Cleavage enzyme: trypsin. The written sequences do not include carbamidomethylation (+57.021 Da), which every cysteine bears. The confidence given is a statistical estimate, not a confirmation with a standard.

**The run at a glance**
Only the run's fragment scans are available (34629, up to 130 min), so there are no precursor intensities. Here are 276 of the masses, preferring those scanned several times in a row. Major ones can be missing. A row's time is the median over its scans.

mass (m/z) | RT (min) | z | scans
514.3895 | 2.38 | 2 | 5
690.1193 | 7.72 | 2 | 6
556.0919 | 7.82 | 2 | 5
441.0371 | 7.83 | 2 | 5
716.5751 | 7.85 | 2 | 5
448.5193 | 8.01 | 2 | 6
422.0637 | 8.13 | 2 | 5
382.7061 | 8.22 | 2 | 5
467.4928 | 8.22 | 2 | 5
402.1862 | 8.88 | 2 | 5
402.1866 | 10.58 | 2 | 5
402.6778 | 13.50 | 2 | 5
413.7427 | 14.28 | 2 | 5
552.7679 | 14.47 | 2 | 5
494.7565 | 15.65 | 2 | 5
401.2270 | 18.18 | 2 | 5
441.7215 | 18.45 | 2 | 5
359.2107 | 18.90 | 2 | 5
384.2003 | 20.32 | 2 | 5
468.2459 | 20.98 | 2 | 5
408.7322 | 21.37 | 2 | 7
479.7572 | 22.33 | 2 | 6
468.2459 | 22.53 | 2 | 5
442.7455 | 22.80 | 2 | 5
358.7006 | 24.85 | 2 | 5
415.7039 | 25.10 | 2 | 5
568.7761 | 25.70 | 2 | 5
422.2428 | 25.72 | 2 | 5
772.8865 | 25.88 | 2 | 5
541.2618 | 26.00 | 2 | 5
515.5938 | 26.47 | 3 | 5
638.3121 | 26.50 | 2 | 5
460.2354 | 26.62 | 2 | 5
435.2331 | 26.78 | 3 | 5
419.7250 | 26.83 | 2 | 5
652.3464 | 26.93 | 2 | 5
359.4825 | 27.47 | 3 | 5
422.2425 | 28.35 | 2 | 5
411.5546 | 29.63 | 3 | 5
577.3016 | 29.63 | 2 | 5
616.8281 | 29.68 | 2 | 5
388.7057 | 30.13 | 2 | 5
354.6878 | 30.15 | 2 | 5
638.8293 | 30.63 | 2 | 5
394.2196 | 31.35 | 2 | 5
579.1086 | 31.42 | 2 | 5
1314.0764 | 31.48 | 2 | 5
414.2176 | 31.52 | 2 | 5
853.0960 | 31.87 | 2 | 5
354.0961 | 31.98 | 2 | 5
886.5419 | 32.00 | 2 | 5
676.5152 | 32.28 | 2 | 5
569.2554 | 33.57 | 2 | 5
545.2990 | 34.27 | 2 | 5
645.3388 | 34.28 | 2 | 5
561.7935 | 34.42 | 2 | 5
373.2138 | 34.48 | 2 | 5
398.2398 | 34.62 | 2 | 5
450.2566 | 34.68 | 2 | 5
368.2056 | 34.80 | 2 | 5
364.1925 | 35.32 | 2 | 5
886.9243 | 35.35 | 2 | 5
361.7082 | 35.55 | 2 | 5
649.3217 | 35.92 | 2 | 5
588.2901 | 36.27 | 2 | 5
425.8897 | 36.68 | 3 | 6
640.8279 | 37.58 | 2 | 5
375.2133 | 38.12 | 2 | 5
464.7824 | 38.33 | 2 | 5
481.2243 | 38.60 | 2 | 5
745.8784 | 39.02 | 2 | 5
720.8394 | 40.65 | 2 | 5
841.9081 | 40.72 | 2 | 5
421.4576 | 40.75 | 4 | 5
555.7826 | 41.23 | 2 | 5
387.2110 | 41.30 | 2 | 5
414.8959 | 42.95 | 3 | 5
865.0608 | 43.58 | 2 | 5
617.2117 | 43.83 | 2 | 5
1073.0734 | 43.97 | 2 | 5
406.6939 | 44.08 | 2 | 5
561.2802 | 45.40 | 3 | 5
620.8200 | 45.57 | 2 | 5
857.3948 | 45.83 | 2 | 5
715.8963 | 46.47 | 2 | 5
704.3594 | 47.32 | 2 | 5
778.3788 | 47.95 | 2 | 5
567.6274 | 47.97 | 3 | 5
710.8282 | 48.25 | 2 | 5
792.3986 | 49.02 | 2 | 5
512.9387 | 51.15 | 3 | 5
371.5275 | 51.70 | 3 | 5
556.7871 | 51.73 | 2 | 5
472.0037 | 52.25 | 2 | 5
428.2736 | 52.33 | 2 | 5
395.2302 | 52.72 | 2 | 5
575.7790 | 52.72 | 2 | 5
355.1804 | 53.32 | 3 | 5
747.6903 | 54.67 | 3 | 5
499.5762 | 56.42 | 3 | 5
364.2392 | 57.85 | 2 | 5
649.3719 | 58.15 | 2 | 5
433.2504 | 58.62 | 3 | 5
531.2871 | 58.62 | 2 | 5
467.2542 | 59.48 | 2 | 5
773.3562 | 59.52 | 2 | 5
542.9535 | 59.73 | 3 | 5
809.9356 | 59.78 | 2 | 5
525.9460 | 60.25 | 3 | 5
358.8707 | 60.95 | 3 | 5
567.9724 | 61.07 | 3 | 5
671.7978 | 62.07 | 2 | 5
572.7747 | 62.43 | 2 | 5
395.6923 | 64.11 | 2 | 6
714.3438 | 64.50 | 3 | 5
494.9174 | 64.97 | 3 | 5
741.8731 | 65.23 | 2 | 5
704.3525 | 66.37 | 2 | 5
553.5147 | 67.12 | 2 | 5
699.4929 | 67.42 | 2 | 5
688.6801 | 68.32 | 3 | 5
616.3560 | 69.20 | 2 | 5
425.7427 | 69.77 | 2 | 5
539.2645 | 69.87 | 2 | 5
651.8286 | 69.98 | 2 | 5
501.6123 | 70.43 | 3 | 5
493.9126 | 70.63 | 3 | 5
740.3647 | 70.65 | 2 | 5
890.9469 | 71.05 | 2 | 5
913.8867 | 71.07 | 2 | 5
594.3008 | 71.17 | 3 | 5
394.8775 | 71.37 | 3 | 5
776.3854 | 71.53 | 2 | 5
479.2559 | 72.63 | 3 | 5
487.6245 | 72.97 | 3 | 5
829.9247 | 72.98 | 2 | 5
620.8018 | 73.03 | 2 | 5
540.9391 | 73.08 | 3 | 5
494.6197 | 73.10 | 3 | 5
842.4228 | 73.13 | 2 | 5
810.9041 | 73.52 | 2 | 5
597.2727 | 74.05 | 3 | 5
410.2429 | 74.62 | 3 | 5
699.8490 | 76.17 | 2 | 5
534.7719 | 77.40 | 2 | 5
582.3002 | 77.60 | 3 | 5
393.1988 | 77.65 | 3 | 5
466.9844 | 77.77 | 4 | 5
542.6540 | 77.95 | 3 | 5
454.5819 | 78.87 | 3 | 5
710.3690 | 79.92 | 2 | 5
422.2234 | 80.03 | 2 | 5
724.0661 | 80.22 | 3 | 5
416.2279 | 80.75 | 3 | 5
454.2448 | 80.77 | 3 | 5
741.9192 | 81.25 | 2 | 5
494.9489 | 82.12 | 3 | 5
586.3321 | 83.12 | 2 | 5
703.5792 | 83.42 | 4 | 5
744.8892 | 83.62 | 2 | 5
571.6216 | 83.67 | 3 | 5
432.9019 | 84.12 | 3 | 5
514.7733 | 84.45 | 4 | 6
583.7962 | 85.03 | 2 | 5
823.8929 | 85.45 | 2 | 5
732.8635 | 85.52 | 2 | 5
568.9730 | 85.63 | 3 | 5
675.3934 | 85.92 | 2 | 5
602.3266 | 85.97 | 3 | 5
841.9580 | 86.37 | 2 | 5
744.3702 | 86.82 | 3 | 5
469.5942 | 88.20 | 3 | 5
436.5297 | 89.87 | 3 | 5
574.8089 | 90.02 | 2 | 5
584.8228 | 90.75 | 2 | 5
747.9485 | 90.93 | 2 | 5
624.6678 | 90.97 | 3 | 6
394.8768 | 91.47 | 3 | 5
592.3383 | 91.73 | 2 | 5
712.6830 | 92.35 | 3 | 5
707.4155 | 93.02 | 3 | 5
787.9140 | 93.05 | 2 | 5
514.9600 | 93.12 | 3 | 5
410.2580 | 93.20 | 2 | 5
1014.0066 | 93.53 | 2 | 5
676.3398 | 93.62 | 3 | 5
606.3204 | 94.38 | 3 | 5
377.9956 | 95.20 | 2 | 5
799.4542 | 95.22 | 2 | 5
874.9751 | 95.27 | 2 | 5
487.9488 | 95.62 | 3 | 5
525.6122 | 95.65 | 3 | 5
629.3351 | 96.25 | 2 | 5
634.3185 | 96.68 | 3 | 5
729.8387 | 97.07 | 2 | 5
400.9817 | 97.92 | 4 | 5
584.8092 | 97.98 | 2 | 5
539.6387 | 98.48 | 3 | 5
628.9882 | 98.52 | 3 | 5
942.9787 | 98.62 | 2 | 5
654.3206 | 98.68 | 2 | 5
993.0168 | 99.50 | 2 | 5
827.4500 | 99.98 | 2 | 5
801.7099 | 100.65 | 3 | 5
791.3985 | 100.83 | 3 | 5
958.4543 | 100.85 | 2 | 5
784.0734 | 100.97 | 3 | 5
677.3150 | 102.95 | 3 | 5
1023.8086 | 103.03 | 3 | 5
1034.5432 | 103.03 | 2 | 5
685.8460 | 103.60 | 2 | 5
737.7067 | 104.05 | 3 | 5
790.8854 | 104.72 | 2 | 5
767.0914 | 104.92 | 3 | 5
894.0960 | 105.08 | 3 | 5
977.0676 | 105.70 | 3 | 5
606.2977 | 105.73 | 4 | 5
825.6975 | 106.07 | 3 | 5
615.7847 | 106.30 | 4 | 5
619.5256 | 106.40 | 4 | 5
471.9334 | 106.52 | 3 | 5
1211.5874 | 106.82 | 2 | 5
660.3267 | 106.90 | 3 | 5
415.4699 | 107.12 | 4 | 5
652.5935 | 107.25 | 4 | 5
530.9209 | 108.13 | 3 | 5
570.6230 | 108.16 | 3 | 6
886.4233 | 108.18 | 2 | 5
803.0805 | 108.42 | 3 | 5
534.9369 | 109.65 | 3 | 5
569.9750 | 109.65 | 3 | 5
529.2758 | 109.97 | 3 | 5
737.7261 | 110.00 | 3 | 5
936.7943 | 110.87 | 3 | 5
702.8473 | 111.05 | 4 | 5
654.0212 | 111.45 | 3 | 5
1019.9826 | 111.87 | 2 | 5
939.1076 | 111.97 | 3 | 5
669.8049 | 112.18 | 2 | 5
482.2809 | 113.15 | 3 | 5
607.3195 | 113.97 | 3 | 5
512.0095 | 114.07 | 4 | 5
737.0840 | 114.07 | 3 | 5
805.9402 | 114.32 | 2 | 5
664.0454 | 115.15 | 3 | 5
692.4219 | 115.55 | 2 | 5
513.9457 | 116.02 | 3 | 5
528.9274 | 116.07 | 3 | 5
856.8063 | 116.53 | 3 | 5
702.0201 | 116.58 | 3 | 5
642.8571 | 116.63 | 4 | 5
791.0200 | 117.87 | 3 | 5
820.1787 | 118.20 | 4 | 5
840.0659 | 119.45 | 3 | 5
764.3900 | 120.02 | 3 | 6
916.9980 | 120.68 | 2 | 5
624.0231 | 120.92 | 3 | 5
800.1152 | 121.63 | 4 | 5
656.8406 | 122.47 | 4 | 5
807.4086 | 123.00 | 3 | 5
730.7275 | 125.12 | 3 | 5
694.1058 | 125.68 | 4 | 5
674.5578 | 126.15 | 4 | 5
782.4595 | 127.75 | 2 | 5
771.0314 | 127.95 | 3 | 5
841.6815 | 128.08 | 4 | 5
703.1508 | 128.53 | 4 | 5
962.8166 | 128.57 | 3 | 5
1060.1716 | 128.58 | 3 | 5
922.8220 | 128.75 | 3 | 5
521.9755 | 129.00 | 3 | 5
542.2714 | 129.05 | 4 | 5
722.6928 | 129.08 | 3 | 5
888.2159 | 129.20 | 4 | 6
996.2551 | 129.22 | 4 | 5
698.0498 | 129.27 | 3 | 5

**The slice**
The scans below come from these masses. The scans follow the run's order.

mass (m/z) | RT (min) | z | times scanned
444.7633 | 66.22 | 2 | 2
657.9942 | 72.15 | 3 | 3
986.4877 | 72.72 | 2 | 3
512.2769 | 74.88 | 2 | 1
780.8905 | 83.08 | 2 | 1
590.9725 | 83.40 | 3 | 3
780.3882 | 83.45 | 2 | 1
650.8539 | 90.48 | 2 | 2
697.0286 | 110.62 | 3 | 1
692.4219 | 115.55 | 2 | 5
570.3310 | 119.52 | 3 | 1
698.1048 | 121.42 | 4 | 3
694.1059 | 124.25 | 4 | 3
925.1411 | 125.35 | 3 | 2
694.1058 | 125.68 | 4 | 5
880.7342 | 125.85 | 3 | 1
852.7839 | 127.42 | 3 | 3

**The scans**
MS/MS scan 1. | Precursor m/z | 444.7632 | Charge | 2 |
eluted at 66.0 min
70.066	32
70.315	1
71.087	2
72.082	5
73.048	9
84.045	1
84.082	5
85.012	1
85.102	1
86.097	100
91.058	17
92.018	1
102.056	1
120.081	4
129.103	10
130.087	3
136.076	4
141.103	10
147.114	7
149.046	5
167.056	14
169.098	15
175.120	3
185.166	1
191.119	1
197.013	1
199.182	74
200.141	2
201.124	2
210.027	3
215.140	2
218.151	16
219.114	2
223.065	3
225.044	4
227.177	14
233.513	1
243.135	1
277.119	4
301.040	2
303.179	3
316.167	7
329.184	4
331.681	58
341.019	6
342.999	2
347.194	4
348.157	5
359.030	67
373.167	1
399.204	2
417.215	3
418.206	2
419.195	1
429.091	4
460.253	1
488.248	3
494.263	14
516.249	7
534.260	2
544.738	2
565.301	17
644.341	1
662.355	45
What it could be:
1. LIPAFEAK (prob. 0.90)
2. IIPAFEAK (prob. 0.10)
Leucine and isoleucine cannot be told apart here.
Ion assignments, assuming the first:
70.07,Imm-P
84.05,Imm-E-H2O
84.08,Imm-K-NH3
86.10,Imm-L/I
102.06,Imm-E
120.08,Imm-F
129.10,y1-H2O
130.09,y1-NH3
141.10,int(PA-CO)
147.11,y1
169.10,int(PA)
191.12,int(AF-CO)
199.18,a2
200.14,y2-H2O
201.12,y2-NH3
218.15,y2
219.11,int(AF)
227.18,b2
277.12,int(FE)
316.17,int(PAF)
329.18,y3-H2O
331.68,y6++
347.19,y3
348.16,int(AFE)
419.20,int(AFEA)
494.26,y4
516.25,int(PAFEA)
565.30,y5
644.34,y6-H2O
662.36,y6

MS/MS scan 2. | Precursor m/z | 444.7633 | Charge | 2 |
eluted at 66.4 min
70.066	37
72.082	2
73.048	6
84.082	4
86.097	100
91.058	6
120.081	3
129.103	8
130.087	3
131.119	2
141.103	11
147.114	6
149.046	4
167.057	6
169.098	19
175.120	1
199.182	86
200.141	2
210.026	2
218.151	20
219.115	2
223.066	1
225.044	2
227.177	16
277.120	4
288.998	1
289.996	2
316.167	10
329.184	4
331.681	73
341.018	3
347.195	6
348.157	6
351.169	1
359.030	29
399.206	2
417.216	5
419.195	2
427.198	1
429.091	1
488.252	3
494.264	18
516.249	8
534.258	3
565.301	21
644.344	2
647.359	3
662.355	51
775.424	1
Same precursor as scan 1 and at about the same time. Shared peaks include scan 1's b2, y1, y2, y3, y4, y5, y6 and y6++.
What it could be:
1. LIPAFEAK (prob. 0.90)
2. IIPAFEAK (prob. 0.10)
Leucine and isoleucine cannot be told apart here.
Ion assignments, assuming the first:
70.07,Imm-P
84.08,Imm-K-NH3
86.10,Imm-L/I
120.08,Imm-F
129.10,y1-H2O
130.09,y1-NH3
141.10,int(PA-CO)
147.11,y1
169.10,int(PA)
199.18,a2
200.14,y2-H2O
218.15,y2
219.12,int(AF)
227.18,b2
277.12,int(FE)
316.17,int(PAF)
329.18,y3-H2O
331.68,y6++
347.20,y3
348.16,int(AFE)
419.20,int(AFEA)
494.26,y4
516.25,int(PAFEA)
565.30,y5
644.34,y6-H2O
662.36,y6

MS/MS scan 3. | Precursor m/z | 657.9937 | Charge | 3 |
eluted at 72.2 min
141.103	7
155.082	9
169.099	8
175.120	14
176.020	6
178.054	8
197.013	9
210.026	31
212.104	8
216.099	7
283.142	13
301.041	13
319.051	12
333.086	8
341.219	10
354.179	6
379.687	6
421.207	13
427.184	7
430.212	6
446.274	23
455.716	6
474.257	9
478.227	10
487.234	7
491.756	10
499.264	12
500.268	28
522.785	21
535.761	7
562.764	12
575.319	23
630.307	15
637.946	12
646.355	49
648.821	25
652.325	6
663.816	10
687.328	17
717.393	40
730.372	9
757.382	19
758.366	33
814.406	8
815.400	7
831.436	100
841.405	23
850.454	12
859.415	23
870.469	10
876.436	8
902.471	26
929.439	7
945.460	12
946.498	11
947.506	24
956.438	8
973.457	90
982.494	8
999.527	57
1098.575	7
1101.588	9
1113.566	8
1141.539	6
What it could be:
1. NREVMGATNPANAAEGTIR (prob. 0.99)
Ion assignments:
141.10,int(PA-CO)
169.10,int(PA)
175.12,y1
212.10,int(NP)
216.10,int(TN)
283.14,int(NPA)
354.18,int(PANA)
379.69,b7++
421.21,b8-H2O++
430.21,b8++
446.27,y4
478.23,b9-H2O++
487.23,b9++
491.76,y10-NH3++
499.26,b4
500.27,y10++
535.76,b10++
562.76,b11-NH3++
575.32,y5
630.31,b5
646.36,y6
652.33,parent-NH3+++
663.82,b13++
687.33,b6
717.39,y7
730.37,a7
758.37,b7
814.41,y8-NH3
831.44,y8
841.41,b8-H2O
859.42,b8
902.47,y9
945.46,a9
956.44,b9-NH3
973.46,b9
982.49,y10-NH3
999.53,y10
1113.57,y11
1141.54,b11

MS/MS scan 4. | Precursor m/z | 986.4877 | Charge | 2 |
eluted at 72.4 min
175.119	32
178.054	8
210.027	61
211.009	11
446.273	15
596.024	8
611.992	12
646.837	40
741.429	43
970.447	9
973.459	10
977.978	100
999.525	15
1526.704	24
The same neutral mass as scan 3, at another charge and at about the same time. Recurring here: that scan's b9, y1, y4 and y10.
What it could be:
1. NREVMGATNPANAAEGTIR (prob. 0.60)
Ion assignments:
175.12,y1
446.27,y4
973.46,b9
977.98,parent-NH3++
999.53,y10
1526.70,b15

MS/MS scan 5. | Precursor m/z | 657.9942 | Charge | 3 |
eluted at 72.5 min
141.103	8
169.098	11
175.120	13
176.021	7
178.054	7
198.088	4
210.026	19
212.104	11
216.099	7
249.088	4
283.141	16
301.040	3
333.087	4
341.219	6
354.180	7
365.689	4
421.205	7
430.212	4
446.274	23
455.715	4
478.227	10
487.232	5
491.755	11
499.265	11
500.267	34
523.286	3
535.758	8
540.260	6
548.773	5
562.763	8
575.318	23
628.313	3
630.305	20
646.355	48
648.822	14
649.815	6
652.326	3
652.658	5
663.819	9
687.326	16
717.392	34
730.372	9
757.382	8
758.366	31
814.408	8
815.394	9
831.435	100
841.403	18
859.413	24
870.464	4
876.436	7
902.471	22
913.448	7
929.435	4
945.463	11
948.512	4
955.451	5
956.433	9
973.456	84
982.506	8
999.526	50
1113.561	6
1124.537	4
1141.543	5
Same precursor as scan 3 and at about the same time. The peaks in common include scan 3's y5, y6, y7, y8, y9, y10, y10++ and y11.
What it could be:
1. NREVMGATNPANAAEGTIR (prob. 0.99)
Ion assignments:
141.10,int(PA-CO)
169.10,int(PA)
175.12,y1
198.09,int(TN-H2O)
212.10,int(NP)
216.10,int(TN)
283.14,int(NPA)
354.18,int(PANA)
421.21,b8-H2O++
430.21,b8++
446.27,y4
478.23,b9-H2O++
487.23,b9++
491.76,y10-NH3++
499.27,b4
500.27,y10++
535.76,b10++
548.77,y11-NH3++
562.76,b11-NH3++
575.32,y5
630.31,b5
646.36,y6
652.33,parent-NH3+++
652.66,parent-NH3+++ 13C
663.82,b13++
687.33,b6
717.39,y7
730.37,a7
758.37,b7
814.41,y8-NH3
831.44,y8
841.40,b8-H2O
859.41,b8
902.47,y9
945.46,a9
955.45,b9-H2O
956.43,b9-NH3
973.46,b9
982.51,y10-NH3
999.53,y10
1113.56,y11
1141.54,b11

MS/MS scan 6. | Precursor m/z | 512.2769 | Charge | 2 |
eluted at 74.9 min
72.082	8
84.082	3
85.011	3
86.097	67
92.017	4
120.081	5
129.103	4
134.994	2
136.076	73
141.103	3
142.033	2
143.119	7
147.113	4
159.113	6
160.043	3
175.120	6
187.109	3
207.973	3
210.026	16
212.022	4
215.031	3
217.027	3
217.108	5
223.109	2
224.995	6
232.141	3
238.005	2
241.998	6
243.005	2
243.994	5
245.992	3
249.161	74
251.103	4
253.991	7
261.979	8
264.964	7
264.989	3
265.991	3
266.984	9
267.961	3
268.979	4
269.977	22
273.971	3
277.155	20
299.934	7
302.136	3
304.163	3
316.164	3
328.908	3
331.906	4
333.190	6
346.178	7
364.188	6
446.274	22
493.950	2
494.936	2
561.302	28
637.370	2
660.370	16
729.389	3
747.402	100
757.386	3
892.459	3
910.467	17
What it could be:
1. LYSVDLTGR (prob. 0.99)
Ion assignments:
72.08,Imm-V
86.10,Imm-L/I
136.08,Imm-Y
159.11,int(SV-CO)
175.12,y1
187.11,int(SV)
223.11,int(YS-CO)
232.14,y2
249.16,a2
251.10,int(YS)
277.16,b2
302.14,int(SVD)
316.16,y3-NH3
333.19,y3
346.18,b3-H2O
364.19,b3
446.27,y4
561.30,y5
660.37,y6
729.39,y7-H2O
747.40,y7
892.46,y8-H2O
910.47,y8

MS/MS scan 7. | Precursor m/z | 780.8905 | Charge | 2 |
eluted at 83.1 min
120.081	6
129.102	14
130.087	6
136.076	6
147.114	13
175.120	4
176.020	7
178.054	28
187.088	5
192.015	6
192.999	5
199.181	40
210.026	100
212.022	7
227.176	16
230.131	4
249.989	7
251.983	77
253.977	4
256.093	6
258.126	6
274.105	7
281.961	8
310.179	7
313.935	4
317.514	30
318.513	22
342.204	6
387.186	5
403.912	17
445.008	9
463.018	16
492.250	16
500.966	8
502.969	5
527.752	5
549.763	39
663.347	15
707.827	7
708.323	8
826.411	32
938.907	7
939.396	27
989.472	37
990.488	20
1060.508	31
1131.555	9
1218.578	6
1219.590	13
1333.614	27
What it could be:
1. ILDSAAYYSSNLSR isolated at M+1 (prob. 0.99)
Ion assignments:
136.08,Imm-Y
175.12,y1
199.18,a2
227.18,b2
256.09,int(DSA-H2O)
274.11,int(DSA)
342.20,b3
663.35,y6
826.41,y7
989.47,y8
1060.51,y9
1131.56,y10
1218.58,y11
1219.59,y11 13C
1333.61,y12

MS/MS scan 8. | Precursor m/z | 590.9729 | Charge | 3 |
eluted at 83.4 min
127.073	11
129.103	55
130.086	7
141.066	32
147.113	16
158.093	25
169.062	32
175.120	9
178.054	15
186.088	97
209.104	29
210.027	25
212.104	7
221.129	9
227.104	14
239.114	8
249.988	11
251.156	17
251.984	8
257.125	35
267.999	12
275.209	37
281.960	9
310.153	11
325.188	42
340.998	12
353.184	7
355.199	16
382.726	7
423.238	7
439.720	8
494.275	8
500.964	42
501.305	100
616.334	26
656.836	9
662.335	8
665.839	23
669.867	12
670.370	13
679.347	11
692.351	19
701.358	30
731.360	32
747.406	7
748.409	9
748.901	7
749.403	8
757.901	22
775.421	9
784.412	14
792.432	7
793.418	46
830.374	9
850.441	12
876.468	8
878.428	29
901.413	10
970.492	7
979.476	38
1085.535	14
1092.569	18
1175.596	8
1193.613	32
What it could be: none found

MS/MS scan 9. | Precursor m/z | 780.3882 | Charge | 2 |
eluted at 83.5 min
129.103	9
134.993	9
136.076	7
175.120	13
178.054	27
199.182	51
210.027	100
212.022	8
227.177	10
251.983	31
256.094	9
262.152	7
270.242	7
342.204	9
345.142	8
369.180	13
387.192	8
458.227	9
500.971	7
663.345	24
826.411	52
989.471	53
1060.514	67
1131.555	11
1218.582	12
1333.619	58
What it could be:
1. ILDSAAYYSSNLSR (prob. 0.99)
Ion assignments:
136.08,Imm-Y
175.12,y1
199.18,a2
227.18,b2
262.15,y2
342.20,b3
345.14,int(DSAA)
387.19,int(LDSA)
663.35,y6
826.41,y7
989.47,y8
1060.51,y9
1131.56,y10
1218.58,y11
1333.62,y12

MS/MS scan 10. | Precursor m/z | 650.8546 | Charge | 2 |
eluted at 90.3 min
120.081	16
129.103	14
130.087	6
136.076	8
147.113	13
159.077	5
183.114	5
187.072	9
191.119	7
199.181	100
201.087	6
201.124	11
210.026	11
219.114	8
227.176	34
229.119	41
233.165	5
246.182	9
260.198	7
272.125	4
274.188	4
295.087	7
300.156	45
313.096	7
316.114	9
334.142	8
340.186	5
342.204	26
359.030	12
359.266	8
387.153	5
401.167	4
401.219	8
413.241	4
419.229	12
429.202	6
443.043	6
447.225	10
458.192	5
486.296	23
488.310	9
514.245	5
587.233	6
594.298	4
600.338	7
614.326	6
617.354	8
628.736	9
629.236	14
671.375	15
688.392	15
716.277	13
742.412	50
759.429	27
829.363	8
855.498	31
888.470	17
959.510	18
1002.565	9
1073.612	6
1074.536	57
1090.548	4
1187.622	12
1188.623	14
What it could be:
1. ILDAEAAEEIVK (prob. 0.99)
Ion assignments:
129.10,y1-H2O
130.09,y1-NH3
147.11,y1
159.08,int(DA-CO)
187.07,int(DA)
199.18,a2
201.09,int(AE)
227.18,b2
246.18,y2
272.13,int(AEA)
316.11,int(DAE)
342.20,b3
359.27,y3
387.15,int(DAEA)
401.17,int(EAAE)
413.24,b4
429.20,int(LDAE)
488.31,y4
617.35,y5
688.39,y6
759.43,y7
888.47,y8
959.51,y9
1074.54,y10
1187.62,y11
1188.62,y11 13C
Likely also present: LDAFIAANPELK/2 at m/z 651.36, with b2 229.12, y2 260.20, b3 300.16, b4 447.23, y4 486.30, y5 600.34, y6 671.38, y7 742.41, y8 855.50, y9 1002.57

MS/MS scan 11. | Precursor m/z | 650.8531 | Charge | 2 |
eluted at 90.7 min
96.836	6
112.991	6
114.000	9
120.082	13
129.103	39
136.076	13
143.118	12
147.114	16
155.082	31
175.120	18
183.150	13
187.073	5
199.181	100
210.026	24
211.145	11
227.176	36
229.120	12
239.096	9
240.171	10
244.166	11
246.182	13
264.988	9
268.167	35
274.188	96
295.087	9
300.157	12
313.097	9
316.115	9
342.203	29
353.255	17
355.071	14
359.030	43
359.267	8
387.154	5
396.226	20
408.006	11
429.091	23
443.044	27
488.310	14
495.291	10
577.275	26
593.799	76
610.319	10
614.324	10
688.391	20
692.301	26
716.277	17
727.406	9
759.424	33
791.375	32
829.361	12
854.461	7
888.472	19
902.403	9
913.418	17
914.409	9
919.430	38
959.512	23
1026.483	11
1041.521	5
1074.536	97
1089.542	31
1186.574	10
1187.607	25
Same precursor as scan 10 and at about the same time. The peaks in common include that scan's y2, y3, y4, y6, y7, y8, y9 and y10.
What it could be:
1. ILDAEAAEEIVK (prob. 0.99)
Ion assignments:
129.10,y1-H2O
147.11,y1
199.18,a2
227.18,b2
246.18,y2
300.16,int(LDA)
316.12,int(DAE)
342.20,b3
359.27,y3
387.15,int(DAEA)
488.31,y4
688.39,y6
759.42,y7
888.47,y8
959.51,y9
1074.54,y10
Likely also present: IPGIQVDGMDVR/2 at m/z 650.34, with y1 175.12, b2 211.15, b3 268.17, y2 274.19, y5 577.28, y6 692.30, y7 791.38, y8 919.43, y10 1089.54

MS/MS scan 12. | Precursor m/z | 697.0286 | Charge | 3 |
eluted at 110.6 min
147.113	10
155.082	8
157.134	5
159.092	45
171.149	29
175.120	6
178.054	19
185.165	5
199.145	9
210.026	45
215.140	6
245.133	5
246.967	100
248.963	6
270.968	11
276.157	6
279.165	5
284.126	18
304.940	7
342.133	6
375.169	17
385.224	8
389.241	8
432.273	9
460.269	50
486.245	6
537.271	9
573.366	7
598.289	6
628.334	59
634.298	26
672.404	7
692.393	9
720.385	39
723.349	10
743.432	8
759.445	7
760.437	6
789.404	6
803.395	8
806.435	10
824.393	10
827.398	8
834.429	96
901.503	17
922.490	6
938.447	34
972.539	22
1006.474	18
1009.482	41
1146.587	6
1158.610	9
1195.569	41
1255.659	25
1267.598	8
What it could be:
1. RFGVPYNPGEANDVALLEK (prob. 0.90)
2. RFGVPYNPGEANDVALIEK (prob. 0.10)
Leucine and isoleucine cannot be told apart here.
Ion assignments, assuming the first:
147.11,y1
276.16,y2
279.17,b5++
284.13,int(PGE)
375.17,int(PYN)
385.22,y7-H2O++
389.24,y3
432.27,a4
460.27,b4
486.25,b9-NH3++
573.37,y5
628.33,y12++
692.39,a6
720.39,b6
806.44,a7
834.43,b7
901.50,y8
972.54,y9
1158.61,y11
1255.66,y12
Likely also present: VVWANTWFDAGK/2 at m/z 697.35, with b2 199.15, y5 537.27, y6 723.35, y7 824.39, y8 938.45, y9 1009.48

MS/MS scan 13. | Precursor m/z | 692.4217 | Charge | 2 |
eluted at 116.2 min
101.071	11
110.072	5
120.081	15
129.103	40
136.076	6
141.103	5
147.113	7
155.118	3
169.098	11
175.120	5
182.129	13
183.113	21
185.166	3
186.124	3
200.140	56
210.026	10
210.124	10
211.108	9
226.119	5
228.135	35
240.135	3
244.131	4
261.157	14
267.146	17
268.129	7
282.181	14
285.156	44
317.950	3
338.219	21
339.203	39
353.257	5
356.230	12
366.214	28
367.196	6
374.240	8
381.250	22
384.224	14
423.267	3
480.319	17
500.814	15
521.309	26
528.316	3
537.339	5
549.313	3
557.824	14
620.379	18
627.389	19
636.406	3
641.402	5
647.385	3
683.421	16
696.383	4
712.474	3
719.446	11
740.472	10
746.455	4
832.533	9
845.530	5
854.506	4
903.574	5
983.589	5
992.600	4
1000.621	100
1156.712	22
What it could be:
1. QVGVPALVVFLNK (prob. 0.75)
2. QVGVPAIVVFLNK (prob. 0.20)
Leucine and isoleucine cannot be told apart here.
Ion assignments, assuming the first:
101.07,a1
120.08,Imm-F
129.10,y1-H2O
141.10,int(PA-CO)
147.11,y1
169.10,int(PA)
200.14,a2
210.12,b2-H2O
211.11,b2-NH3
228.14,b2
244.13,y2-NH3
261.16,y2
267.15,b3-H2O
268.13,b3-NH3
282.18,int(PAL)
285.16,b3
356.23,y3-H2O
366.21,b4-H2O
367.20,b4-NH3
374.24,y3
381.25,int(VPAL)
384.22,b4
480.32,int(PALVV)
500.81,y9++
521.31,y4
620.38,y5
627.39,int(PALVVF)
647.39,b7-H2O
683.42,parent-H2O++
719.45,y6
746.46,b8-H2O
832.53,y7
845.53,b9-H2O
903.57,y8
983.59,y9-NH3
992.60,b10-H2O
1000.62,y9
1156.71,y11

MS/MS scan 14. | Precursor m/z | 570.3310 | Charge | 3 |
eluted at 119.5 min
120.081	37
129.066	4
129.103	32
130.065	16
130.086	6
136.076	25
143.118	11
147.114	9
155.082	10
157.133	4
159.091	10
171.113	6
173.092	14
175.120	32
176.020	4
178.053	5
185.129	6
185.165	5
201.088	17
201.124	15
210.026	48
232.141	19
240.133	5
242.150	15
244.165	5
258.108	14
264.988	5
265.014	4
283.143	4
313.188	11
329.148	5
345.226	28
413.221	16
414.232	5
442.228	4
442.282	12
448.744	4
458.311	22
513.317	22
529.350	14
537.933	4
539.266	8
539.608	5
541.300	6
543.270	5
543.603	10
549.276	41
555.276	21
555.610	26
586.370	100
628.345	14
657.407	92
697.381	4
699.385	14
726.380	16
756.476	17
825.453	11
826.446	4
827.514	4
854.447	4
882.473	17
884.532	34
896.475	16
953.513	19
What it could be:
1. AEGALVGGAVGAVAGALIGR (prob. 0.99)
Ion assignments:
129.07,int(GA)
143.12,int(AV-CO)
157.13,int(AL-CO)
171.11,int(AV)
173.09,a2
175.12,y1
185.13,int(AL)
201.09,b2
232.14,y2
242.15,int(GAL)
258.11,b3
313.19,int(AGAL)
329.15,b4
345.23,y3
442.23,b5
458.31,y4
529.35,y5
541.30,b6
586.37,y6
657.41,y7
726.38,b9
756.48,y8
825.45,b10
827.51,y9
882.47,b11
884.53,y10
953.51,b12

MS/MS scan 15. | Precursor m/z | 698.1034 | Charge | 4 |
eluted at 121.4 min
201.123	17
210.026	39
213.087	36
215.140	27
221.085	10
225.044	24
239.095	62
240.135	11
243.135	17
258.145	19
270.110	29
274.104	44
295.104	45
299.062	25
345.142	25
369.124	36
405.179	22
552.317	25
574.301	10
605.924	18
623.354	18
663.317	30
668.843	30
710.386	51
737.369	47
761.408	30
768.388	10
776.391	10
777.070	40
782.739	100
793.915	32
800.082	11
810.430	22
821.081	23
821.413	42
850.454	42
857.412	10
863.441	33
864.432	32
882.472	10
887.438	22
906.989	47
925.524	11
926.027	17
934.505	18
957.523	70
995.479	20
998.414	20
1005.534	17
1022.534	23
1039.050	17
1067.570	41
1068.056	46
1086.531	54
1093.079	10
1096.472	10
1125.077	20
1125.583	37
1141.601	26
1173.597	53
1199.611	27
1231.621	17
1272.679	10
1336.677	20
What it could be:
1. VASADPDGYTLLLHHIGM(+15.99)ATSATLYR (prob. 0.99)
Ion assignments:
213.09,int(DP)
215.14,int(TL)
240.14,b3-H2O
258.15,b3
270.11,int(PDG)
274.10,int(SAD)
345.14,int(ASAD)
552.32,y4
623.35,y5
668.84,y12++
710.39,y6
737.37,y13++
782.74,y21+++
793.92,y14++
821.08,y22+++
821.41,y22+++ 13C
850.45,y15++
882.47,y8
906.99,y16++
925.52,y17-CH4SO++
926.03,y17-CH4SO++ 13C
957.52,y17++
1022.53,y10-CH4SO
1039.05,y18++
1067.57,y19++
1086.53,y10
1093.08,y20-CH4SO++
1125.08,y20++
1125.58,y20++ 13C
1141.60,y21-CH4SO++
1173.60,y21++
1199.61,y11
1272.68,y12-CH4SO
1336.68,y12

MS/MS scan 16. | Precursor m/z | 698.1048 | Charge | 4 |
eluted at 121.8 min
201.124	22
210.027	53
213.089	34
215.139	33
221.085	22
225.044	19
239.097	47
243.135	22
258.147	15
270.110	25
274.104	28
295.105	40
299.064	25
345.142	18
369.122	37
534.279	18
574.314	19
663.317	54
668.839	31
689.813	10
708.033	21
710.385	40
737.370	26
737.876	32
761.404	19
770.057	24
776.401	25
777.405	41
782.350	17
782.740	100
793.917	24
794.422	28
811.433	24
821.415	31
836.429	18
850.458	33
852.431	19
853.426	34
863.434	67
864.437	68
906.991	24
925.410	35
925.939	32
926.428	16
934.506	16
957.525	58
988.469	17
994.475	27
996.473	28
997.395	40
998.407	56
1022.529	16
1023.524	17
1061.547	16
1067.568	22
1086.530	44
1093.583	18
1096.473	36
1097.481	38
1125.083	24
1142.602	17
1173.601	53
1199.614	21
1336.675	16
The same precursor as scan 15 and at about the same time. Recurring here: that scan's y14++, y15++, y16++, y17++, y19++, y20++, y21++ and y21+++.
What it could be:
1. VASADPDGYTLLLHHIGM(+15.99)ATSATLYR (prob. 0.99)
Ion assignments:
258.15,b3
270.11,int(PDG)
274.10,int(SAD)
345.14,int(ASAD)
668.84,y12++
710.39,y6
737.37,y13++
737.88,y13++ 13C
782.74,y21+++
793.92,y14++
794.42,y14++ 13C
811.43,y7
850.46,y15++
852.43,b16++
906.99,y16++
957.53,y17++
1022.53,y10-CH4SO
1023.52,y10-CH4SO 13C
1067.57,y19++
1086.53,y10
1125.08,y20++
1173.60,y21++
1199.61,y11
1336.68,y12

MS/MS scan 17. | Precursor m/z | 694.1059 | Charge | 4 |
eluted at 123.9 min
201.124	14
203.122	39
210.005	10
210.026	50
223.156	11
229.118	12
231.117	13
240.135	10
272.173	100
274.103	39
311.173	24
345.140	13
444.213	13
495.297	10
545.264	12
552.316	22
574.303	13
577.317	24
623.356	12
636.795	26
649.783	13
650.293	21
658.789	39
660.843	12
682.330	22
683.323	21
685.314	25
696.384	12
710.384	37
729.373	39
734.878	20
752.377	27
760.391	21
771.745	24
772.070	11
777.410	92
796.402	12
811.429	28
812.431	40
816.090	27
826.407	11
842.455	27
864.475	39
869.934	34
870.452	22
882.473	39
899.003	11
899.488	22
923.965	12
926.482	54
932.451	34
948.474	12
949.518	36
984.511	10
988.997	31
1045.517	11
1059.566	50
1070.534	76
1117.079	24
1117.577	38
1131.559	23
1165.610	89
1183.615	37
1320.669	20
Against scan 15, this peptide measures about 15.99 Da lighter. The peaks in common include scan 15's y4, y5, y6 and y8. Shifted by that mass, divided by the ion's charge: that scan's y10 to 1070.53, y11 to 1183.62, y12 to 1320.67, y12++ to 660.84, y13++ to 729.37.
What it could be:
1. VASADPDGYTLLLHHIGMATSATLYR (prob. 0.99)
Ion assignments:
240.14,b3-H2O
274.10,int(SAD)
311.17,b4-H2O
345.14,int(ASAD)
444.21,b5
552.32,y4
623.36,y5
660.84,y12++
710.38,y6
729.37,y13++
777.41,y21+++
811.43,y7
842.46,y15++
882.47,y8
899.00,y16++
949.52,y17++
1059.57,y19++
1070.53,y10
1117.08,y20++
1117.58,y20++ 13C
1165.61,y21++
1183.62,y11
1320.67,y12

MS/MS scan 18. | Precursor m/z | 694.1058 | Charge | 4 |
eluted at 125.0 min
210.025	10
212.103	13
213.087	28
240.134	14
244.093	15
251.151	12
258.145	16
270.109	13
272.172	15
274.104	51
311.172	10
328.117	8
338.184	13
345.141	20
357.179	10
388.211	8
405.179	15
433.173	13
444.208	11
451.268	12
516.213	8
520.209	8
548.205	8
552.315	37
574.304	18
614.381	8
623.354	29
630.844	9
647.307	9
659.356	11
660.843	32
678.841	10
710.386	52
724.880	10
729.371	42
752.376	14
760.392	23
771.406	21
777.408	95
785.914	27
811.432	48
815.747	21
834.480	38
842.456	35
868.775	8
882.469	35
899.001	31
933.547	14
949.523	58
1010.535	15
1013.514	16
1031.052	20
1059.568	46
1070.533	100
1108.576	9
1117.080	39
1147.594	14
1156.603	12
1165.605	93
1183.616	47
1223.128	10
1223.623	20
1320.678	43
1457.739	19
Same precursor as scan 17. Shared peaks include scan 17's y13++, y15++, y16++, y17++, y19++, y20++, y21++ and y21+++.
What it could be:
1. VASADPDGYTLLLHHIGMATSATLYR (prob. 0.99)
Ion assignments:
213.09,int(DP)
240.13,b3-H2O
251.15,int(LH)
258.15,b3
270.11,int(PDG)
274.10,int(SAD)
311.17,b4-H2O
328.12,int(DPD)
338.18,y2
345.14,int(ASAD)
388.21,int(LHH)
433.17,int(PDGY)
444.21,b5
451.27,y3
552.32,y4
623.35,y5
647.31,int(PDGYTL)
660.84,y12++
710.39,y6
729.37,y13++
777.41,y21+++
785.91,y14++
811.43,y7
815.75,y22+++
842.46,y15++
882.47,y8
899.00,y16++
949.52,y17++
1013.51,y9
1031.05,y18++
1059.57,y19++
1070.53,y10
1108.58,y20-NH3++
1117.08,y20++
1156.60,y21-H2O++
1165.61,y21++
1183.62,y11
1223.13,y22++
1223.62,y22++ 13C
1320.68,y12
1457.74,y13

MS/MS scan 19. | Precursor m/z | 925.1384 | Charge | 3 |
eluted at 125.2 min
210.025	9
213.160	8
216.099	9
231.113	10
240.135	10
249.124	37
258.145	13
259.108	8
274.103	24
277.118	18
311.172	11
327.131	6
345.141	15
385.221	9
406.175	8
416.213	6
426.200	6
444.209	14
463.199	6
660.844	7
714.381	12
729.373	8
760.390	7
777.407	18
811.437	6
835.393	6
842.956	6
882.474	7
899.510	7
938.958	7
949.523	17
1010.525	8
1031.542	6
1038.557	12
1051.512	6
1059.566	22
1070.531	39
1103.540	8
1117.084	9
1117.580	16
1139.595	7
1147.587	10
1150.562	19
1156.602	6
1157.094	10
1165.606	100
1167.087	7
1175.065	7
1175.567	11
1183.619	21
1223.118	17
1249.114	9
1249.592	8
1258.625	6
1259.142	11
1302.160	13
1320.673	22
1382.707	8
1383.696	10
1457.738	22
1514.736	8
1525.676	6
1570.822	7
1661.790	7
The same neutral mass as scan 18, at another charge and at about the same time. Shared peaks include that scan's y12++, y13, y13++, y17++, y19++, y20++, y21++ and y22++.
What it could be:
1. VASADPDGYTLLLHHIGMATSATLYR (prob. 0.99)
Ion assignments:
240.14,b3-H2O
258.15,b3
274.10,int(SAD)
311.17,b4-H2O
345.14,int(ASAD)
416.21,a5
426.20,b5-H2O
444.21,b5
660.84,y12++
729.37,y13++
777.41,y14-NH3++
811.44,y7
882.47,y8
949.52,y17++
1059.57,y19++
1070.53,y10
1117.08,y20++
1117.58,y20++ 13C
1156.60,y21-H2O++
1157.09,y21-NH3++
1165.61,y21++
1183.62,y11
1223.12,y22++
1258.63,y23++
1302.16,y24++
1320.67,y12
1457.74,y13
1570.82,y14

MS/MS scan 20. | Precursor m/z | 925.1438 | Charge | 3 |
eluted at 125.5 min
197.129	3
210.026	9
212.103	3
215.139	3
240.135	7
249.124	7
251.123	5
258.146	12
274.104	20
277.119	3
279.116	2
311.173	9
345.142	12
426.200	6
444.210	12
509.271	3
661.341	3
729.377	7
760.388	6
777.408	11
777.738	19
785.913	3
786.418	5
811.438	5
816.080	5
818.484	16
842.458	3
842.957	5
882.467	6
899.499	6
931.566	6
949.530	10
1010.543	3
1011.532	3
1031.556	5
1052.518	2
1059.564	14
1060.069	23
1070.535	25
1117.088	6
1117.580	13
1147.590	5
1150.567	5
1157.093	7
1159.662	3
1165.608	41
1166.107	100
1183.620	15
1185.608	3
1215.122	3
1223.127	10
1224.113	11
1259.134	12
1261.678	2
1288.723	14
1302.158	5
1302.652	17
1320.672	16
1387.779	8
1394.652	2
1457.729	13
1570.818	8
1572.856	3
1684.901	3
Same neutral mass as scan 17, in a different charge state, but 2 min later. Recurring here: scan 17's y11, y12, y13++, y15++, y17++, y19++, y20++ and y21++.
What it could be:
1. VASADPDGYTLLLHHIGMATSATLYR (prob. 0.90)
Ion assignments:
197.13,int(TL-H2O)
215.14,int(TL)
240.14,b3-H2O
258.15,b3
274.10,int(SAD)
311.17,b4-H2O
345.14,int(ASAD)
426.20,b5-H2O
444.21,b5
729.38,y13++
777.41,y14-NH3++
785.91,y14++
786.42,y14++ 13C
811.44,y7
842.46,y15++
842.96,y15++ 13C
882.47,y8
949.53,y17++
1052.52,y10-H2O
1059.56,y19++
1060.07,y19++ 13C
1070.54,y10
1117.09,y20++
1117.58,y20++ 13C
1157.09,y21-NH3++
1165.61,y21++
1166.11,y21++ 13C
1183.62,y11
1223.13,y22++
1302.16,y24++
1302.65,y12-H2O
1320.67,y12
1457.73,y13
1570.82,y14

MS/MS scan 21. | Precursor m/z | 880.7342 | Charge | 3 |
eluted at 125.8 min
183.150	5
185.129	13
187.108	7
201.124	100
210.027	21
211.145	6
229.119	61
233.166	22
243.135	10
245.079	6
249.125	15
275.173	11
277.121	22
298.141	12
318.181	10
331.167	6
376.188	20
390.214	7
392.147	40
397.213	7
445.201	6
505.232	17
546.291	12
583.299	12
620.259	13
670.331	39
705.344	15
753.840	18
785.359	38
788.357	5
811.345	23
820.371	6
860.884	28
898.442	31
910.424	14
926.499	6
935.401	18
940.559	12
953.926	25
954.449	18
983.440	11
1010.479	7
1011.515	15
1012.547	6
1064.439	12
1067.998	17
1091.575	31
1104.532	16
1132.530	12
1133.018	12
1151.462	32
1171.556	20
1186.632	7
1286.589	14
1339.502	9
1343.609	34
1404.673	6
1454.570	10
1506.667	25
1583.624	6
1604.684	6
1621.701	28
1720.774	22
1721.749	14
What it could be:
1. DLFEDLSVVDYGDCLLDSGNHQK isolated at M+1 (prob. 0.99)
Ion assignments:
187.11,int(SV)
201.12,a2
229.12,b2
245.08,int(ED)
249.13,int(FE-CO)
275.17,y2
277.12,int(FE)
376.19,b3
392.15,int(FED)
505.23,b4
583.30,y5
620.26,b5
670.33,y6
753.84,y13++
785.36,y7
811.35,y14++
820.37,b7
860.88,y15++
898.44,y8
910.42,y16++
953.93,y17++
1010.48,y18++
1011.52,y9
1068.00,y19++
1132.53,y20++
1171.56,y10
1286.59,y11
1343.61,y12
1506.67,y13
1604.68,y14-NH3
1621.70,y14
1720.77,y15

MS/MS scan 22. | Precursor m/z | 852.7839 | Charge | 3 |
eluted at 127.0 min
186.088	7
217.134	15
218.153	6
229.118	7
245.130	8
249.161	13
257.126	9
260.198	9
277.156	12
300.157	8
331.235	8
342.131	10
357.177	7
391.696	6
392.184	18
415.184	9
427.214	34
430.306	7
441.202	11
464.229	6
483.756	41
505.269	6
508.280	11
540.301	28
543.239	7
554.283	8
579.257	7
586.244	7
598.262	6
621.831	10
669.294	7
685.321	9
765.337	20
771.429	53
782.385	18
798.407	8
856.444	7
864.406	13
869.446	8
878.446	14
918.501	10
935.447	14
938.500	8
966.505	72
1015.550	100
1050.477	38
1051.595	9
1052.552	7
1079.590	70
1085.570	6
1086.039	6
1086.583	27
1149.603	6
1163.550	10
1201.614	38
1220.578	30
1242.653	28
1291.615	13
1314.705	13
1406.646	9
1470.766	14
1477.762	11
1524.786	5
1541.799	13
What it could be:
1. DRPGGDAIALLYLDAPFPEDVLAK (prob. 0.99)
Ion assignments:
217.13,int(PF-CO)
218.15,y2
229.12,int(LD)
245.13,int(PF)
249.16,int(LY-CO)
277.16,int(LY)
300.16,int(DAI)
331.24,y3
342.13,int(PED)
357.18,int(GDAI)
391.70,b8++
392.18,int(YLD)
427.21,b9++
430.31,y4
441.20,int(PEDV)
483.76,b10++
505.27,int(LYLD)
508.28,y9++
540.30,b11++
554.28,int(PEDVL)
598.26,b6
621.83,b12++
669.29,b7
685.32,int(PFPEDV)
771.43,y7
782.39,b8
918.50,y8
966.51,b10
1015.55,y9
1051.60,a11
1079.59,b11
1085.57,y21-H2O++
1086.58,y10
1201.61,y11
1242.65,b12
1314.71,y12
1470.77,b14
1477.76,y13
1524.79,b15-NH3
1541.80,b15

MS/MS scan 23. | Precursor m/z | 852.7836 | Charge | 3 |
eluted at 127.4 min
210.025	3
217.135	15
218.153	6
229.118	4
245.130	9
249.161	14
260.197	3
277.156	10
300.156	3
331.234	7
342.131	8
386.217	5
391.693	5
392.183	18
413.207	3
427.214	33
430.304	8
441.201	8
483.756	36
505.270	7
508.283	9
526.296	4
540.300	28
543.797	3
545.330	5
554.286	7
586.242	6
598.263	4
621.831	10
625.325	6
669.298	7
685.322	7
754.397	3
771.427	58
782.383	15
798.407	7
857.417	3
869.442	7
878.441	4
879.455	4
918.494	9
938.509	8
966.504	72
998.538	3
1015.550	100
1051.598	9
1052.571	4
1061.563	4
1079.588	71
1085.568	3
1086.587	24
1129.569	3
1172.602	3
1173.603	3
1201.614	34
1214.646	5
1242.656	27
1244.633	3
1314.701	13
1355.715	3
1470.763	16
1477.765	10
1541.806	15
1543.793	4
Same precursor as scan 22 and at about the same time. Recurring here: that scan's y7, y8, y9, y9++, y10, y11, y12 and y13.
What it could be:
1. DRPGGDAIALLYLDAPFPEDVLAK (prob. 0.99)
Ion assignments:
217.14,int(PF-CO)
218.15,y2
229.12,int(LD)
245.13,int(PF)
249.16,int(LY-CO)
277.16,int(LY)
300.16,int(DAI)
331.23,y3
342.13,int(PED)
386.22,y7++
391.69,b8++
392.18,int(YLD)
427.21,b9++
430.30,y4
441.20,int(PEDV)
483.76,b10++
505.27,int(LYLD)
508.28,y9++
540.30,b11++
543.80,y10++
545.33,y5
554.29,int(PEDVL)
598.26,b6
621.83,b12++
625.33,int(PEDVLA)
669.30,b7
685.32,int(PFPEDV)
754.40,y7-NH3
771.43,y7
782.38,b8
918.49,y8
938.51,a10
966.50,b10
1015.55,y9
1051.60,a11
1079.59,b11
1086.59,y10
1201.61,y11
1242.66,b12
1314.70,y12
1470.76,b14
1477.77,y13
1541.81,b15

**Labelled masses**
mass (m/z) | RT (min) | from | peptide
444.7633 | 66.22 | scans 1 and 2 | LIPAFEAK
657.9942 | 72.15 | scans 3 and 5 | NREVMGATNPANAAEGTIR
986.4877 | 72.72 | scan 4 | NREVMGATNPANAAEGTIR (uncertain)
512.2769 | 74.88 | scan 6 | LYSVDLTGR
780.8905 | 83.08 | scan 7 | ILDSAAYYSSNLSR isolated at M+1
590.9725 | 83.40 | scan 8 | unknown
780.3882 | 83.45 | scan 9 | ILDSAAYYSSNLSR
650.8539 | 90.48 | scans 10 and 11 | ILDAEAAEEIVK
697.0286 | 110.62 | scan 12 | RFGVPYNPGEANDVALLEK
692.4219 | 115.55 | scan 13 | QVGVPALVVFLNK (I or L uncertain)
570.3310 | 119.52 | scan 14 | AEGALVGGAVGAVAGALIGR
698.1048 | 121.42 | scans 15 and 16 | VASADPDGYTLLLHHIGM(+15.99)ATSATLYR
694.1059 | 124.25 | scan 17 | VASADPDGYTLLLHHIGMATSATLYR
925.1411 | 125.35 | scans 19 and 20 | VASADPDGYTLLLHHIGMATSATLYR
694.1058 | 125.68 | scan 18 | VASADPDGYTLLLHHIGMATSATLYR
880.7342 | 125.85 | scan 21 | DLFEDLSVVDYGDCLLDSGNHQK isolated at M+1
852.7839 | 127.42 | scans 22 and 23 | DRPGGDAIALLYLDAPFPEDVLAK